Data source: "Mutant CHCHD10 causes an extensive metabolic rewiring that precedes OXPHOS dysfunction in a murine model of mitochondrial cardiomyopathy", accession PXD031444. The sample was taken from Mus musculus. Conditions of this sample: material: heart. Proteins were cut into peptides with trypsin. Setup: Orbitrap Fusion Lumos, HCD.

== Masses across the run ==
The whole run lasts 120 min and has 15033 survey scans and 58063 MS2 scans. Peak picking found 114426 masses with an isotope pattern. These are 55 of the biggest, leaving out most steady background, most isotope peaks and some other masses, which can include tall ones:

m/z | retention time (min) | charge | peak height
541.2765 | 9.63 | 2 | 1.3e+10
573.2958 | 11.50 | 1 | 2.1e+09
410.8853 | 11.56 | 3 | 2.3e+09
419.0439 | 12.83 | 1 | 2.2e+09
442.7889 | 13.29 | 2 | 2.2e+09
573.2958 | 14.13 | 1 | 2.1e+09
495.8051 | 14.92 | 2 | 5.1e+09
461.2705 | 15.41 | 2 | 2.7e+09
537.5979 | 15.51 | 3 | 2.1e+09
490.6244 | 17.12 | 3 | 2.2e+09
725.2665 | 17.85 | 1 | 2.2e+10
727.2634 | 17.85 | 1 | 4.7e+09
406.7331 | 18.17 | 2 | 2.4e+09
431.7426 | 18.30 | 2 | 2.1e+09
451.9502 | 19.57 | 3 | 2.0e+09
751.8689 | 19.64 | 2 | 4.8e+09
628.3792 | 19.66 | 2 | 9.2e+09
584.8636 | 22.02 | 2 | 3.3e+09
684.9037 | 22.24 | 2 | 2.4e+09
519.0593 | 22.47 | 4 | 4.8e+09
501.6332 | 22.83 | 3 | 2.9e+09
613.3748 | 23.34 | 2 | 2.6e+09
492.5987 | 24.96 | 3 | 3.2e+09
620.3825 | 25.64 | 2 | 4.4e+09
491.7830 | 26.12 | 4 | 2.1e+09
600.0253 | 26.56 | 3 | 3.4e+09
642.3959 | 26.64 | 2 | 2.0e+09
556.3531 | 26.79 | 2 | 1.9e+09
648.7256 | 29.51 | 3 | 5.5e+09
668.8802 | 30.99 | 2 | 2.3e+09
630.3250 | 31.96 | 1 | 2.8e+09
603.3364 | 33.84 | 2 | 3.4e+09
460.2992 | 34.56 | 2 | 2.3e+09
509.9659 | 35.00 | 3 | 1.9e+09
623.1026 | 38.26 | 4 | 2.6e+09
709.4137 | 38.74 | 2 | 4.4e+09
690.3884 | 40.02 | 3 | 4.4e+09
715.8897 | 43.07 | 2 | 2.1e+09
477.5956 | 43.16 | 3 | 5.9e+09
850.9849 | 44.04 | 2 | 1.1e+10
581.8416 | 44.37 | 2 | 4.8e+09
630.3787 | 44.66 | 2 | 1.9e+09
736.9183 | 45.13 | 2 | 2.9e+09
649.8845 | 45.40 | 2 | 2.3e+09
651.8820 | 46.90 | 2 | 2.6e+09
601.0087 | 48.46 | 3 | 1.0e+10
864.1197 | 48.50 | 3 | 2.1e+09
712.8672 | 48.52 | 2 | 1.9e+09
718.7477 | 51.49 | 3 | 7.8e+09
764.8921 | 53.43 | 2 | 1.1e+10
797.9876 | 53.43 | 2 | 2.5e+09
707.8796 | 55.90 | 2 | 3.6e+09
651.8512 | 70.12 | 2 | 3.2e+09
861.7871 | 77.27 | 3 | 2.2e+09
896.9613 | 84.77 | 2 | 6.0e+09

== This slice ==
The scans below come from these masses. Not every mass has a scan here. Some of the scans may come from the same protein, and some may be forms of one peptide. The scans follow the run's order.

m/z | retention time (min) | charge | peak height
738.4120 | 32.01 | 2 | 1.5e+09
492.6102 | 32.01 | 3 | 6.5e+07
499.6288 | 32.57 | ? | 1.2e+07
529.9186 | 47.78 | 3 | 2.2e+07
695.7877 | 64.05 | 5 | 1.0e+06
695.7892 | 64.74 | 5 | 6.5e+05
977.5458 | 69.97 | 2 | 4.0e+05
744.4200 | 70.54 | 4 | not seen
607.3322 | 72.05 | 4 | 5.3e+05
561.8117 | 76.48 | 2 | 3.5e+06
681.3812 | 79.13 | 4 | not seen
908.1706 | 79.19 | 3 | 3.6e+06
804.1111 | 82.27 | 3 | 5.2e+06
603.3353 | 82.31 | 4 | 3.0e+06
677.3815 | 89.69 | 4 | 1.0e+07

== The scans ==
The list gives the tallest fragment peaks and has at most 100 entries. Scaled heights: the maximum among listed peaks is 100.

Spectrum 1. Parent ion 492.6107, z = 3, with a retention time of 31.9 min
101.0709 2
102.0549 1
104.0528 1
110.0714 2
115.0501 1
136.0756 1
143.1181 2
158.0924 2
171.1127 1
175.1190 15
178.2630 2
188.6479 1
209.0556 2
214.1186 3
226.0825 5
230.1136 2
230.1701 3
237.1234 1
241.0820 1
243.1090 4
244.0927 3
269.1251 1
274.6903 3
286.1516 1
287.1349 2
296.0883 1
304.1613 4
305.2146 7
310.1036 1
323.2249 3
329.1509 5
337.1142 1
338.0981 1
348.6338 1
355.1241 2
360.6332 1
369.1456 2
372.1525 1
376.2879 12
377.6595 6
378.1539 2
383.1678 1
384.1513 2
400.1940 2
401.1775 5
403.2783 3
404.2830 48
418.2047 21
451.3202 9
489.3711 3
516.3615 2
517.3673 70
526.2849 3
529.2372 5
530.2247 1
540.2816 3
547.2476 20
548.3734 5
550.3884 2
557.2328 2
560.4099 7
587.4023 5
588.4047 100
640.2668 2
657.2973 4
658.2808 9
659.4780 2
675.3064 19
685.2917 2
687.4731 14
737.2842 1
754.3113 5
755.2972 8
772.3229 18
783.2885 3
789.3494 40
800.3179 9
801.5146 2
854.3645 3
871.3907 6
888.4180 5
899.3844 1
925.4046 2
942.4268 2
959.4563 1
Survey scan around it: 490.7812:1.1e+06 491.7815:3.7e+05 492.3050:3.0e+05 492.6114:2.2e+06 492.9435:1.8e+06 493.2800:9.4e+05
Putative peptide: (+304.21)-VLAVNQENER - 99%
Source protein: Alpha-actinin-2 (Actn2, Q9JI91)
Interpreted peaks: 588.4047 = b3, 517.3673 = b2, 404.2830 = b1, 789.3494 = y6, 418.2047 = y3, 547.2476 = y4, 675.3064 = y5, 772.3229 = y6-NH3, 175.1190 = y1, 687.4731 = b4, 376.2879 = a1, 658.2808 = y5-NH3, 560.4099 = a3, 305.2146 = intact tag, 871.3907 = y7-NH3, 888.4180 = y7, 529.2372 = y4-H2O, 226.0825 = internal EN-H2O, 329.1509 = y5-H2O^2, 401.1775 = y3-NH3, 657.2973 = y5-H2O, 304.1613 = y2, 243.1090 = internal NQ, 214.1186 = internal VN, 489.3711 = a2, 244.0927 = internal EN, 801.5146 = b5, 659.4780 = a4, 942.4268 = y8-NH3, 143.1181 = internal AV-CO, 287.1349 = y2-NH3, 158.0924 = y1-NH3, 400.1940 = y3-H2O, 101.0709 = Q immonium, 372.1525 = internal NQE, 286.1516 = y2-H2O, 102.0549 = E immonium, 171.1127 = internal AV, 959.4563 = y8, 530.2247 = y4-NH3

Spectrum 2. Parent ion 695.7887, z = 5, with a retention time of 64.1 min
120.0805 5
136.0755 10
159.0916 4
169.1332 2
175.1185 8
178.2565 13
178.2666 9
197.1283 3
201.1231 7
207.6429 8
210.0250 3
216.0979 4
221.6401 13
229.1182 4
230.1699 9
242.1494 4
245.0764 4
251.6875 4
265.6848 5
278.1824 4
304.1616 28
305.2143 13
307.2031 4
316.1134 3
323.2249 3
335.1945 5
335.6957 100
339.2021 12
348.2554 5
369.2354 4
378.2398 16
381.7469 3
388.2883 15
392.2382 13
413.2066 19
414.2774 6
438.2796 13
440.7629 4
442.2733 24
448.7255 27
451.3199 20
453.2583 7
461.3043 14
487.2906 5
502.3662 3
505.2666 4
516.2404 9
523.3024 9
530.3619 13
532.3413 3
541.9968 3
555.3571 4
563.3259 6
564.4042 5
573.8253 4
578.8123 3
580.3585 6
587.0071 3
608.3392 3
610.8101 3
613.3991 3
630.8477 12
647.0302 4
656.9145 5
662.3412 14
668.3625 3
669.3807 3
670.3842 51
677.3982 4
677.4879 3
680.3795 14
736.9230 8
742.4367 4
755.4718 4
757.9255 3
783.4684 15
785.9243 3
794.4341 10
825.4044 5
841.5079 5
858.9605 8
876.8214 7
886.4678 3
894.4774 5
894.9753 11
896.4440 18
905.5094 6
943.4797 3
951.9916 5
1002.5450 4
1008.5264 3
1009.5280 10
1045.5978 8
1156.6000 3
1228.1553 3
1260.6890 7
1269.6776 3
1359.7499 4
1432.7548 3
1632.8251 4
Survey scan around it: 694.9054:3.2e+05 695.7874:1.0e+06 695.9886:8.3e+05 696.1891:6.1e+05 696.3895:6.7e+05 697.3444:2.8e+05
Putative peptide: (+304.21)-HLDIPK(+304.21)M(+15.99)LDAEDIVNTPK(+304.21)PDER - 99%
Source protein: Alpha-actinin-2 (Actn2, Q9JI91)
Interpreted peaks: 335.6957 = b3^2, 670.3842 = b3, 304.1616 = y2, 442.2733 = b1, 783.4684 = b4, 680.3795 = y9^2, 392.2382 = b4^2, 438.2796 = b6^3, 530.3619 = internal PK(+304.21), 221.6401 = b1^2, 305.2143 = intact tag, 630.8477 = y8^2, 894.9753 = y13^2+i, 794.4341 = y11^2, 516.2404 = y4, 523.3024 = y6^2, 175.1185 = y1, 736.9230 = y10^2, 1045.5978 = y6, 858.9605 = y12^2, 1260.6890 = y8, 201.1231 = internal LD-CO, 414.2774 = a1, 563.3259 = b9^3, 905.5094 = internal PK(+304.21)M(+15.99)LD, 894.4774 = y13^2, 656.9145 = b6^2, 951.9916 = y14^2, 487.2906 = b7^3, 440.7629 = b5^2, 229.1182 = internal LD, 1359.7499 = y9, 755.4718 = a4, 677.3982 = internal PK(+304.21)M(+15.99), 278.1824 = b2^2, 742.4367 = internal PK(+304.21)PD, 573.8253 = y7^2, 216.0979 = internal NT, 555.3571 = b2, 245.0764 = internal ED, 943.4797 = y14-NH3^2, 316.1134 = internal DAE, 668.3625 = b12^3, 1008.5264 = y15^2, 502.3662 = internal PK(+304.21)-CO, 587.0071 = b10^3, 785.9243 = y11-NH3^2

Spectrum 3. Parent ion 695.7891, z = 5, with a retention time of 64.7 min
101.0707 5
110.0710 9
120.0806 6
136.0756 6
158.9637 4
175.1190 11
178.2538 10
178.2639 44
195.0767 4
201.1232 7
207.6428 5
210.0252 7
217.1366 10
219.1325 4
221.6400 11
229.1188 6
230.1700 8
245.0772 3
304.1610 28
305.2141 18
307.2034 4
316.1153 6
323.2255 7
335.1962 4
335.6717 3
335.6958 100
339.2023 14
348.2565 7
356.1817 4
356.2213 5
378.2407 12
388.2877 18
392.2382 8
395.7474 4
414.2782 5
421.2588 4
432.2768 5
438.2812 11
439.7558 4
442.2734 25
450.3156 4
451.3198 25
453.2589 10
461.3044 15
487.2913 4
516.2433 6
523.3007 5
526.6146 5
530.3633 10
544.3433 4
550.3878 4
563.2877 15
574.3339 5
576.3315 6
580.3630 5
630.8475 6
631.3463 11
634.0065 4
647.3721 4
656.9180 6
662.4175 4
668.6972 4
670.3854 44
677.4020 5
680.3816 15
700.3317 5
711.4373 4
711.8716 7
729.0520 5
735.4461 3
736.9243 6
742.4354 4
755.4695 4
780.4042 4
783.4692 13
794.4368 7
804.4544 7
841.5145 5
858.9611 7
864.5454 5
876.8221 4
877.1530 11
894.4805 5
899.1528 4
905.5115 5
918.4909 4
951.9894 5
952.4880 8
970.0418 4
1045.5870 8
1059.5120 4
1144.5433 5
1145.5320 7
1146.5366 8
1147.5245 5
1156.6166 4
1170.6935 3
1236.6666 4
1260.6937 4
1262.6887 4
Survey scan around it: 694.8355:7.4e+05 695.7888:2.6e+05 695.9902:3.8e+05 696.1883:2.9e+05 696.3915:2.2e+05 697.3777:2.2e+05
The same precursor as scan 2. The peaks in common include that scan's y8, y8^2, y9^2, y10^2, y11^2, y12^2, y13^2 and y14^2.
Putative peptide: (+304.21)-HLDIPK(+304.21)M(+15.99)LDAEDIVNTPK(+304.21)PDER - 99%
Source protein: Alpha-actinin-2 (Actn2, Q9JI91)
Interpreted peaks: 335.6958 = b3^2, 670.3854 = b3, 304.1610 = y2, 442.2734 = b1, 305.2141 = intact tag, 680.3816 = y9^2, 783.4692 = b4, 438.2812 = b6^3, 175.1190 = y1, 221.6400 = b1^2, 530.3633 = internal PK(+304.21), 110.0710 = H immonium, 1045.5870 = y6, 392.2382 = b4^2, 952.4880 = y14^2+i, 858.9611 = y12^2, 794.4368 = y11^2, 201.1232 = internal LD-CO, 630.8475 = y8^2, 736.9243 = y10^2, 229.1188 = internal LD, 656.9180 = b6^2, 516.2433 = y4, 316.1153 = internal DAE, 894.4805 = y13^2, 905.5115 = internal PK(+304.21)M(+15.99)LD, 414.2782 = a1, 523.3007 = y6^2, 951.9894 = y14^2, 677.4020 = internal PK(+304.21)M(+15.99), 755.4695 = a4, 1260.6937 = y8, 487.2913 = b7^3, 1156.6166 = b15-NH3^2, 245.0772 = internal ED

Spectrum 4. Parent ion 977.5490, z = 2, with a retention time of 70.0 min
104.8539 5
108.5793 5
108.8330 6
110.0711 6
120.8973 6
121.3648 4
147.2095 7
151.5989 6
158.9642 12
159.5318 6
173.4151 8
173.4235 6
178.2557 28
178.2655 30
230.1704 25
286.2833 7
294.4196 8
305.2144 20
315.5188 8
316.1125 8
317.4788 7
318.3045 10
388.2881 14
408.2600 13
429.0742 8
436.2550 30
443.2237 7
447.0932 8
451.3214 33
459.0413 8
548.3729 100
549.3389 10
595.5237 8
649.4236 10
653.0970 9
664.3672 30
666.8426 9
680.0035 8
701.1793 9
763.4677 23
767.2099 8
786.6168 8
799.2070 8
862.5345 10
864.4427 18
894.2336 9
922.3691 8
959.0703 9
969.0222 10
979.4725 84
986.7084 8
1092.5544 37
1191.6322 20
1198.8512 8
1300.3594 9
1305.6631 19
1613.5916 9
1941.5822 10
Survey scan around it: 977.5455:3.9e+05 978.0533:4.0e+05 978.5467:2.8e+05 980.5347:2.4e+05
Putative peptide: (+304.21)-MLDAEDIVNTPK(+304.21) - 99%
Source protein: Alpha-actinin-2 (Actn2, Q9JI91) (or a close relative)
Interpreted peaks: 548.3729 = y2, 979.4725 = b6, 1092.5544 = b7, 451.3214 = y1, 664.3672 = b3, 436.2550 = b1, 763.4677 = y4, 305.2144 = intact tag, 1191.6322 = b8, 1305.6631 = b9, 864.4427 = b5, 408.2600 = a1, 862.5345 = y5, 649.4236 = y3, 969.0222 = precursor-NH3^2, 549.3389 = b2, 316.1125 = internal DAE

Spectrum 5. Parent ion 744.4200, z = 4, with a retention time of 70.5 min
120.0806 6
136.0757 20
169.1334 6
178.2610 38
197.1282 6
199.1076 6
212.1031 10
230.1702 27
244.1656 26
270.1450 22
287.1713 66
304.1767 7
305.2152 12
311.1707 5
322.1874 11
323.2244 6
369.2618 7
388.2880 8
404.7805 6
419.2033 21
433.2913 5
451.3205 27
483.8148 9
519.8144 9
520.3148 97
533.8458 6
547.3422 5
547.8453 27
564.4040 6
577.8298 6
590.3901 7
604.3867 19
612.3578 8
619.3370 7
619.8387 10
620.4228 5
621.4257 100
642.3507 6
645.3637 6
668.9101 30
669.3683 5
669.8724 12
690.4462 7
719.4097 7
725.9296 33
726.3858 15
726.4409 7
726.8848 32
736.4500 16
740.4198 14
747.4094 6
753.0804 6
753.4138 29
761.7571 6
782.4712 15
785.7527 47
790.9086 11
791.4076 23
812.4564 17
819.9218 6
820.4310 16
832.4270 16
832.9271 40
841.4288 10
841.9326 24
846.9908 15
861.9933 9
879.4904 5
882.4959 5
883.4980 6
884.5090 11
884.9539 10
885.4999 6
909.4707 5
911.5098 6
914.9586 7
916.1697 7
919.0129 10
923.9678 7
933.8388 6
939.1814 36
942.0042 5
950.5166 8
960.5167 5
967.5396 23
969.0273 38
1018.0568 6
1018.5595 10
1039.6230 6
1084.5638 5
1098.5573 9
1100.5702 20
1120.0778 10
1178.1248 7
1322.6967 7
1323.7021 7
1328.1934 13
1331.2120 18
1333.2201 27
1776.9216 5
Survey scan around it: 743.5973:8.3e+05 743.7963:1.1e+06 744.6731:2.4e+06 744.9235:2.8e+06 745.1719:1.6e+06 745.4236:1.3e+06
Putative peptide: (+304.21)-K(+304.21)AGTQIENIEEDFRNGLK(+304.21) - 90%
Source protein: Alpha-actinin-2 (Actn2, Q9JI91) (or a close relative)
Interpreted peaks: 621.4257 = y3, 969.0273 = b12^2, 725.9296 = b8^2, 668.9101 = b7^2, 451.3205 = y1, 547.8453 = b5^2, 419.2033 = internal DFR, 604.3867 = b6^2, 782.4712 = b9^2, 846.9908 = b10^2, 305.2152 = intact tag, 483.8148 = b4^2, 369.2618 = b1^2, 564.4040 = y2, 747.4094 = b14^3, 404.7805 = b2^2, 120.0806 = F immonium, 911.5098 = b11^2, 433.2913 = b3^2, 960.5167 = b12-NH3^2

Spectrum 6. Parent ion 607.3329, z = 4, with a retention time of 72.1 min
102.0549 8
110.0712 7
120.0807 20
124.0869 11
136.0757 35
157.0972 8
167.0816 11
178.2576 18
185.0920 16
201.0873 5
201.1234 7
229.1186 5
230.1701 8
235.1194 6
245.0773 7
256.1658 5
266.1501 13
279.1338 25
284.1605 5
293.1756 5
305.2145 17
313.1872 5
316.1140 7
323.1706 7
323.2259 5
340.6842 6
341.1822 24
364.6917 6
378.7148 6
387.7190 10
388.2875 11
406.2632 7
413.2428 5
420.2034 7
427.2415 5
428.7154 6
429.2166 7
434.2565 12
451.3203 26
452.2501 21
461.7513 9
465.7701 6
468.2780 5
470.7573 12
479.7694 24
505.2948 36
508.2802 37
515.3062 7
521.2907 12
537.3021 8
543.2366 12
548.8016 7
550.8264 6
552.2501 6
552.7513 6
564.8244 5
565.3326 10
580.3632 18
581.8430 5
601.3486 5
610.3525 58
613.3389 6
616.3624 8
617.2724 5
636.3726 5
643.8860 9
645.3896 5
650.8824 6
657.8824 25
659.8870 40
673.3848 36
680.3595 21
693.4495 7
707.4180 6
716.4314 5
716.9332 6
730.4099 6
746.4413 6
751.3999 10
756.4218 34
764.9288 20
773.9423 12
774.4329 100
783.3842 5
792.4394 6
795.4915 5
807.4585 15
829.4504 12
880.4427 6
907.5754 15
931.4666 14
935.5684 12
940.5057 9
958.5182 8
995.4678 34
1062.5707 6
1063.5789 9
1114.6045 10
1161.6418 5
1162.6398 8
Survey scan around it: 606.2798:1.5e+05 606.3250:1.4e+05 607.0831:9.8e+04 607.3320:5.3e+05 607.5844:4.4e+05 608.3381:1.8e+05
Putative peptide: (+304.21)-M(+15.99)LDAEDIVGTLRPDEK(+304.21) - 99%
Source protein: a variant or close relative of Alpha-actinin-2 (Actn2, Q9JI91)
Interpreted peaks: 774.4329 = y4-H2O, 610.3525 = y8^2, 659.8870 = y9^2, 995.4678 = b6, 451.3203 = y1, 680.3595 = b3, 452.2501 = b1, 580.3632 = y2, 305.2145 = intact tag, 931.4666 = b6-CH4SO, 773.9423 = y11^2, 829.4504 = y12-H2O^2, 387.7190 = y4-H2O^2, 751.3999 = b4, 565.3326 = b2, 102.0549 = E immonium, 616.3624 = b3-CH4SO, 316.1140 = internal DAE, 707.4180 = y10-H2O^2, 792.4394 = y4, 716.9332 = y10^2+i, 880.4427 = b5, 650.8824 = y9-H2O^2, 465.7701 = y5-H2O^2, 581.8430 = y7^2, 601.3486 = y8-H2O^2, 716.4314 = y10^2

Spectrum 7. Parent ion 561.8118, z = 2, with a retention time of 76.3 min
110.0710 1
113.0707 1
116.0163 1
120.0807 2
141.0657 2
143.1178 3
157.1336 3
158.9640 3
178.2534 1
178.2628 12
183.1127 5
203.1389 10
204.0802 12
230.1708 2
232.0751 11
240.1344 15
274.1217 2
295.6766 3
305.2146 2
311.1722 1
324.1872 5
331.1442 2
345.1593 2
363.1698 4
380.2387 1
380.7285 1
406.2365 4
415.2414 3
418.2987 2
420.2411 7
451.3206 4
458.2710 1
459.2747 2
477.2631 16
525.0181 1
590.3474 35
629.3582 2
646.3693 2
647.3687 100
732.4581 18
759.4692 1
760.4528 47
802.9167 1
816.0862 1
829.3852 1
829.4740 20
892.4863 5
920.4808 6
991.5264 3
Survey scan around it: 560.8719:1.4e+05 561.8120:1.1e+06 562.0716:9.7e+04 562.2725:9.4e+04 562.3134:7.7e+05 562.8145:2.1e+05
Putative peptide: (+304.21)-DGLGLC(+57.02)AL - 99%
Source protein: Alpha-actinin-2 (Actn2, Q9JI91)
Interpreted peaks: 647.3687 = b4, 760.4528 = b5, 590.3474 = b3, 732.4581 = a5, 477.2631 = b2, 204.0802 = internal C(+57.02)A-CO, 232.0751 = internal C(+57.02)A, 203.1389 = y2, 420.2411 = b1, 920.4808 = b6, 892.4863 = a6, 363.1698 = y3, 991.5264 = b7, 345.1593 = y3-H2O, 305.2146 = intact tag, 274.1217 = internal LC(+57.02), 629.3582 = b4-H2O, 331.1442 = internal GLC(+57.02)

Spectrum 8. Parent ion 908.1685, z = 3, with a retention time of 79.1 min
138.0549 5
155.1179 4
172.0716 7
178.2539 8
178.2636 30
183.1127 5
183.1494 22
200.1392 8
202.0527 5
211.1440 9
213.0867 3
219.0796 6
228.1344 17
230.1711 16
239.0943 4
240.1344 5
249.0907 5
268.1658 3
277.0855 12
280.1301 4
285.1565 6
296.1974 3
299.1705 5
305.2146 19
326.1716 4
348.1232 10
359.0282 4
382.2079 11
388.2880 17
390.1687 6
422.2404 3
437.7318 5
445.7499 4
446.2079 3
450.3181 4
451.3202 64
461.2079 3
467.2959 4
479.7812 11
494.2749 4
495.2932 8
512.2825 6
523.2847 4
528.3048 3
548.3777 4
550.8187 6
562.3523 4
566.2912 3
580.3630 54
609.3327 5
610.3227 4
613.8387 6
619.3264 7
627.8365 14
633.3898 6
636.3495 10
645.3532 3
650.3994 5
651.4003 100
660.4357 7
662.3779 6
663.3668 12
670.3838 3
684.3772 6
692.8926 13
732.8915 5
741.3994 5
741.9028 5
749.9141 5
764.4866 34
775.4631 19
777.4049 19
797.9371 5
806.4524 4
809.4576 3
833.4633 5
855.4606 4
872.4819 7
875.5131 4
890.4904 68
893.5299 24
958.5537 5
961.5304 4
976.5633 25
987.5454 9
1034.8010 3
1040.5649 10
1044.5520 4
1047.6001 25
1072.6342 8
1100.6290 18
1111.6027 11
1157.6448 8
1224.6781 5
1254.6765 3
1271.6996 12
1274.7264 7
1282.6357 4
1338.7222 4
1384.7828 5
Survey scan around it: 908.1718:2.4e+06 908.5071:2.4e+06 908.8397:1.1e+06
Putative peptide: LNK(+304.21)DDPIGNINLAM(+15.99)EIAEK(+304.21) - 99%
Source protein: Alpha-actinin-2 (Actn2, Q9JI91)
Interpreted peaks: 651.4003 = y3, 890.4904 = b5, 451.3202 = y1, 580.3630 = y2, 764.4866 = y4, 1047.6001 = y7-CH4SO, 976.5633 = y6-CH4SO, 893.5299 = y5, 183.1494 = internal PI-CO, 777.4049 = internal NK(+304.21)DD, 305.2146 = intact tag, 775.4631 = b4, 1100.6290 = b7, 228.1344 = b2, 627.8365 = b9-NH3^2, 692.8926 = b10^2, 277.0855 = internal M(+15.99)E, 663.3668 = internal K(+304.21)DD, 1271.6996 = b9, 382.2079 = internal PIGN, 1111.6027 = y7, 1040.5649 = y6, 348.1232 = internal AM(+15.99)E, 636.3495 = b9^2, 987.5454 = b6, 211.1440 = internal PI, 1072.6342 = a7, 495.2932 = internal PIGNI, 1157.6448 = b8, 200.1392 = a2, 872.4819 = b5-H2O, 660.4357 = b3, 172.0716 = internal GN, 1274.7264 = y9-CH4SO, 550.8187 = b7^2, 219.0796 = internal AM(+15.99), 633.3898 = y3-H2O, 684.3772 = b10-NH3^2, 285.1565 = internal IGN, 662.3779 = internal NK(+304.21)D, 390.1687 = internal M(+15.99)EI, 741.9028 = b11-NH3^2+i, 299.1705 = internal NLA, 609.3327 = internal PIGNIN, 833.4633 = b13-NH3^2, 797.9371 = b12-NH3^2, 249.0907 = internal M(+15.99)E-CO, 1384.7828 = b10, 741.3994 = b11-NH3^2, 749.9141 = b11^2, 1224.6781 = y8, 562.3523 = y2-H2O, 806.4524 = b12^2, 1338.7222 = y9, 494.2749 = b6^2, 445.7499 = b5^2, 326.1716 = internal DPI, 875.5131 = y5-H2O, 268.1658 = internal PIG, 446.2079 = internal NLAM(+15.99), 1254.6765 = b9-NH3, 213.0867 = internal DP, 461.2079 = internal LAM(+15.99)E

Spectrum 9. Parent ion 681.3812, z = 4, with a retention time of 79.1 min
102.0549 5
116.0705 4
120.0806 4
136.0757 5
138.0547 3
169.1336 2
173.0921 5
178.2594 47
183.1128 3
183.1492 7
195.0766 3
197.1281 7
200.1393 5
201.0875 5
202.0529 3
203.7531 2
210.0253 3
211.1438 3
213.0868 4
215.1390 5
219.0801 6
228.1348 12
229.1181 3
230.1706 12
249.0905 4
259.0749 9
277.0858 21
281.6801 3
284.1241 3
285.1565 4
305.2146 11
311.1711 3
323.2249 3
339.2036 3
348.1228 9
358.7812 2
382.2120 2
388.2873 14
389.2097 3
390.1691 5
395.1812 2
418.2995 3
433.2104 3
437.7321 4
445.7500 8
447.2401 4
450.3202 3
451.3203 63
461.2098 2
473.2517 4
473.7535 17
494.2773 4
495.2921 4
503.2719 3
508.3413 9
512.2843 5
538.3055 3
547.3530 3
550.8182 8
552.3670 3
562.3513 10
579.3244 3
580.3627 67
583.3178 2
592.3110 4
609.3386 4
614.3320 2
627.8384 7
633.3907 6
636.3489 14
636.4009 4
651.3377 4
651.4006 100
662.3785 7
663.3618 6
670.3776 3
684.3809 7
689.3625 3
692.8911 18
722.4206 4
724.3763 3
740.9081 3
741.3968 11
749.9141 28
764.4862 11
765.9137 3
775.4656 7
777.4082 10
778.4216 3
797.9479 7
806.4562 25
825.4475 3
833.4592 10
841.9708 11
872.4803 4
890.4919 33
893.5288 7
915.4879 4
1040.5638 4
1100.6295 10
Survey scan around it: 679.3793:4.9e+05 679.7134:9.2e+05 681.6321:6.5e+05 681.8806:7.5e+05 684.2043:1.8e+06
The same neutral mass as scan 8, at another charge and at about the same time. Shared peaks include scan 8's b11^2, b12^2, y1, y2, y3, y4, y5 and y6.
Putative peptide: LNK(+304.21)DDPIGNINLAM(+15.99)EIAEK(+304.21) - 99%
Source protein: Alpha-actinin-2 (Actn2, Q9JI91)
Interpreted peaks: 651.4006 = y3, 580.3627 = y2, 451.3203 = y1, 890.4919 = b5, 749.9141 = b11^2, 806.4562 = b12^2, 277.0858 = internal M(+15.99)E, 692.8911 = b10^2, 636.3489 = b9^2, 228.1348 = b2, 305.2146 = intact tag, 841.9708 = b13^2, 741.3968 = b11-NH3^2, 764.4862 = y4, 1100.6295 = b7, 777.4082 = internal NK(+304.21)DD, 562.3513 = y2-H2O, 833.4592 = b13-NH3^2, 259.0749 = internal M(+15.99)E-H2O, 348.1228 = internal AM(+15.99)E, 550.8182 = b7^2, 445.7500 = b5^2, 775.4656 = b4, 627.8384 = b9-NH3^2, 684.3809 = b10-NH3^2, 183.1492 = internal PI-CO, 662.3785 = internal NK(+304.21)D, 893.5288 = y5, 797.9479 = b12-NH3^2, 663.3618 = internal K(+304.21)DD, 219.0801 = internal AM(+15.99), 633.3907 = y3-H2O, 200.1393 = a2, 201.0875 = internal AE, 102.0549 = E immonium, 390.1691 = internal M(+15.99)EI, 173.0921 = internal AE-CO, 213.0868 = internal DP, 495.2921 = internal PIGNI, 915.4879 = b14^2, 609.3386 = internal PIGNIN, 872.4803 = b5-H2O, 494.2773 = b6^2, 249.0905 = internal M(+15.99)E-CO, 285.1565 = internal IGN, 1040.5638 = y6, 579.3244 = b8^2, 211.1438 = internal PI, 281.6801 = y2-H2O^2, 740.9081 = b11-H2O^2, 547.3530 = internal NK(+304.21), 461.2098 = internal LAM(+15.99)E, 382.2120 = internal PIGN

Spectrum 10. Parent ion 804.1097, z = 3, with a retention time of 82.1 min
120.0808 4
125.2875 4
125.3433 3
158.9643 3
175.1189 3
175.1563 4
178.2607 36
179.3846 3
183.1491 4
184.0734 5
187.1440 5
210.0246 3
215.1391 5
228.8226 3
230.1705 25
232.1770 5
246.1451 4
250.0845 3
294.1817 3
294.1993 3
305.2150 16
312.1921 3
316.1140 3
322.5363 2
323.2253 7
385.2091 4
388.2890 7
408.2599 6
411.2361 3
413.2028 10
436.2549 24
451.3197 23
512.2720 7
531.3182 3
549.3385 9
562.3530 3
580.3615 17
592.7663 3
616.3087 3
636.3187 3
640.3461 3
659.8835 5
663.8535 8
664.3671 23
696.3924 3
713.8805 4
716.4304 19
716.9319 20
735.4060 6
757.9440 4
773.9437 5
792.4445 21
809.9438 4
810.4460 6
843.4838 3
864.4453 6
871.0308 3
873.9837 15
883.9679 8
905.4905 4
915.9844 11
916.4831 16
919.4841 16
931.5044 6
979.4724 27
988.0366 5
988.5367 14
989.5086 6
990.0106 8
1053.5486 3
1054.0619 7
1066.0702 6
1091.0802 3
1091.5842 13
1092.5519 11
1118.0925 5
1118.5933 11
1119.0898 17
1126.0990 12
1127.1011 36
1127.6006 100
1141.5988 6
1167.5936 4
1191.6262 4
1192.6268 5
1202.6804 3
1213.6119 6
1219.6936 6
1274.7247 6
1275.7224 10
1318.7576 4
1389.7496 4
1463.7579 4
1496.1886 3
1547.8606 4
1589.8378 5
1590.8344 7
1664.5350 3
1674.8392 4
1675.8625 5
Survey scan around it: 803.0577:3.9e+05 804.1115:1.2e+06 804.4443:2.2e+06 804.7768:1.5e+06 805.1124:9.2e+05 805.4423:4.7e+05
Against scan 6, the neutral mass is about 16.00 Da lighter. Shared peaks include that scan's y1, y2, y4, y9^2, y10^2 and y11^2. Shifted by that mass: scan 6's b1 to 436.2549, b2 to 549.3385, b3 to 664.3671, b4 to 735.4060, b5 to 864.4453.
Putative peptide: (+304.21)-MLDAEDIVGTLRPDEK(+304.21) - 99%
Source protein: a variant or close relative of Alpha-actinin-2 (Actn2, Q9JI91)
Interpreted peaks: 979.4724 = b6, 436.2549 = b1, 451.3197 = y1, 664.3671 = b3, 792.4445 = y4, 716.9319 = y10^2+i, 716.4304 = y10^2, 580.3615 = y2, 305.2150 = intact tag, 916.4831 = b14^2+i, 873.9837 = y13^2, 1092.5519 = b7, 915.9844 = b14^2, 549.3385 = b2, 1219.6936 = y8, 810.4460 = b12^2+i, 931.5044 = y14^2, 864.4453 = b5, 408.2599 = a1, 735.4060 = b4, 988.0366 = y15^2, 773.9437 = y11^2, 1192.6268 = b8+i, 659.8835 = y9^2, 385.2091 = internal DIVG, 1191.6262 = b8, 1318.7576 = y9, 809.9438 = b12^2, 316.1140 = internal DAE, 1202.6804 = y8-NH3, 562.3530 = y2-H2O, 531.3182 = y6^2

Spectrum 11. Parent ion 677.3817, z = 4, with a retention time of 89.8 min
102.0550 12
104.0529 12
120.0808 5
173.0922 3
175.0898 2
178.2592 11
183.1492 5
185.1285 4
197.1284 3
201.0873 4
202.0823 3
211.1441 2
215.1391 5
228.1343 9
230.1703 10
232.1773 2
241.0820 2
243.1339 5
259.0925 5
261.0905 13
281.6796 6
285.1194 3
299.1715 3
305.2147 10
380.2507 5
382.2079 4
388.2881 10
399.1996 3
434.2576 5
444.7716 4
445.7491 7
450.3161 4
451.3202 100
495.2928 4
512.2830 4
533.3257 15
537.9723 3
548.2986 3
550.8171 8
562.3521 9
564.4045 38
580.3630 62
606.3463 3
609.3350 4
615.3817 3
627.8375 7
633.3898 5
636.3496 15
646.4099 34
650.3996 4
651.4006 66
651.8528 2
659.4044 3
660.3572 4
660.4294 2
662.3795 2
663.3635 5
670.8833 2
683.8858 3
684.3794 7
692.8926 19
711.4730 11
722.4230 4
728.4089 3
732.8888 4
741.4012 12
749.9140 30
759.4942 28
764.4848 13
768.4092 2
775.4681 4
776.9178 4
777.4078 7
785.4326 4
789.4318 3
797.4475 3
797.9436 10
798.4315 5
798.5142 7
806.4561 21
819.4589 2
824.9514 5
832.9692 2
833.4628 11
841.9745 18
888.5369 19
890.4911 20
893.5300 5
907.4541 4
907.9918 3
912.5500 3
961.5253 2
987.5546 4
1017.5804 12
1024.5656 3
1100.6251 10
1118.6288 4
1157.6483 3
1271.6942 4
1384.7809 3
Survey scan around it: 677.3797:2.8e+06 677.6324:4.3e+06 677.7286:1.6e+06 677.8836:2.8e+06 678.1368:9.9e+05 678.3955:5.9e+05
Compared with scan 8, the neutral mass is about 15.99 Da lighter. Recurring here: that scan's b10^2, b11^2, b12^2, y1, y2, y3, y4 and y5. Shifted by that mass: scan 8's y6 to 1024.5656.
Putative peptide: LNK(+304.21)DDPIGNINLAMEIAEK(+304.21) - 99%
Source protein: Alpha-actinin-2 (Actn2, Q9JI91)
Interpreted peaks: 451.3202 = y1, 651.4006 = y3, 580.3630 = y2, 749.9140 = b11^2, 806.4561 = b12^2, 890.4911 = b5, 692.8926 = b10^2, 841.9745 = b13^2, 636.3496 = b9^2, 261.0905 = internal ME, 764.4848 = y4, 741.4012 = b11-NH3^2, 102.0550 = E immonium, 104.0529 = M immonium, 833.4628 = b13-NH3^2, 797.9436 = b12-NH3^2, 1100.6251 = b7, 305.2147 = intact tag, 562.3521 = y2-H2O, 228.1343 = b2, 550.8171 = b7^2, 684.3794 = b10-NH3^2, 777.4078 = internal NK(+304.21)DD, 627.8375 = b9-NH3^2, 445.7491 = b5^2, 281.6796 = y2-H2O^2, 663.3635 = internal K(+304.21)DD, 243.1339 = internal EI, 215.1391 = internal EI-CO, 633.3898 = y3-H2O, 183.1492 = internal PI-CO, 893.5300 = y5, 382.2079 = internal PIGN, 201.0873 = internal AE, 775.4681 = b4, 185.1285 = internal LA, 1271.6942 = b9, 495.2928 = internal PIGNI, 609.3350 = internal PIGNIN, 299.1715 = internal NLA, 173.0922 = internal AE-CO, 399.1996 = internal GNIN, 1024.5656 = y6, 1157.6483 = b8, 797.4475 = b12-H2O^2, 683.8858 = b10-H2O^2, 1384.7809 = b10, 662.3795 = internal NK(+304.21)D, 832.9692 = b13-H2O^2, 211.1441 = internal PI

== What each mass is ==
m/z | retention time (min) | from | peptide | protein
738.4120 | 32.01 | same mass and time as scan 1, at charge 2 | (+304.21)-VLAVNQENER | Actn2
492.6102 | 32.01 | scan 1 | (+304.21)-VLAVNQENER | Actn2
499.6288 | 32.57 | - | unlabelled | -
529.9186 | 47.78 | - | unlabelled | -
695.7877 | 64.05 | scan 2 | (+304.21)-HLDIPK(+304.21)M(+15.99)LDAEDIVNTPK(+304.21)PDER | Actn2
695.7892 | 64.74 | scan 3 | (+304.21)-HLDIPK(+304.21)M(+15.99)LDAEDIVNTPK(+304.21)PDER | Actn2
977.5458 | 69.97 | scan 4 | (+304.21)-MLDAEDIVNTPK(+304.21) | Actn2 (or a close relative)
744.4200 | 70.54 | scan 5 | (+304.21)-K(+304.21)AGTQIENIEEDFRNGLK(+304.21) | Actn2 (or a close relative)
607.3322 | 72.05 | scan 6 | (+304.21)-M(+15.99)LDAEDIVGTLRPDEK(+304.21) | a variant or close relative of Actn2
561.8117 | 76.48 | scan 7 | (+304.21)-DGLGLC(+57.02)AL | Actn2
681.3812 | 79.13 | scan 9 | LNK(+304.21)DDPIGNINLAM(+15.99)EIAEK(+304.21) | Actn2
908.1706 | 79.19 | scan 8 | LNK(+304.21)DDPIGNINLAM(+15.99)EIAEK(+304.21) | Actn2
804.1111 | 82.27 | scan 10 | (+304.21)-MLDAEDIVGTLRPDEK(+304.21) | a variant or close relative of Actn2
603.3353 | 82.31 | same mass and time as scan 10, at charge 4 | (+304.21)-MLDAEDIVGTLRPDEK(+304.21) | a variant or close relative of Actn2
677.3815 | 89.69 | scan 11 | LNK(+304.21)DDPIGNINLAMEIAEK(+304.21) | Actn2

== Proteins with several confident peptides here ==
- Scans 1, 2, 3, 4, 5, 6, 7, 8, 9, 10 and 11: 7 peptides of Alpha-actinin-2 (Actn2, Q9JI91) or of its close relatives.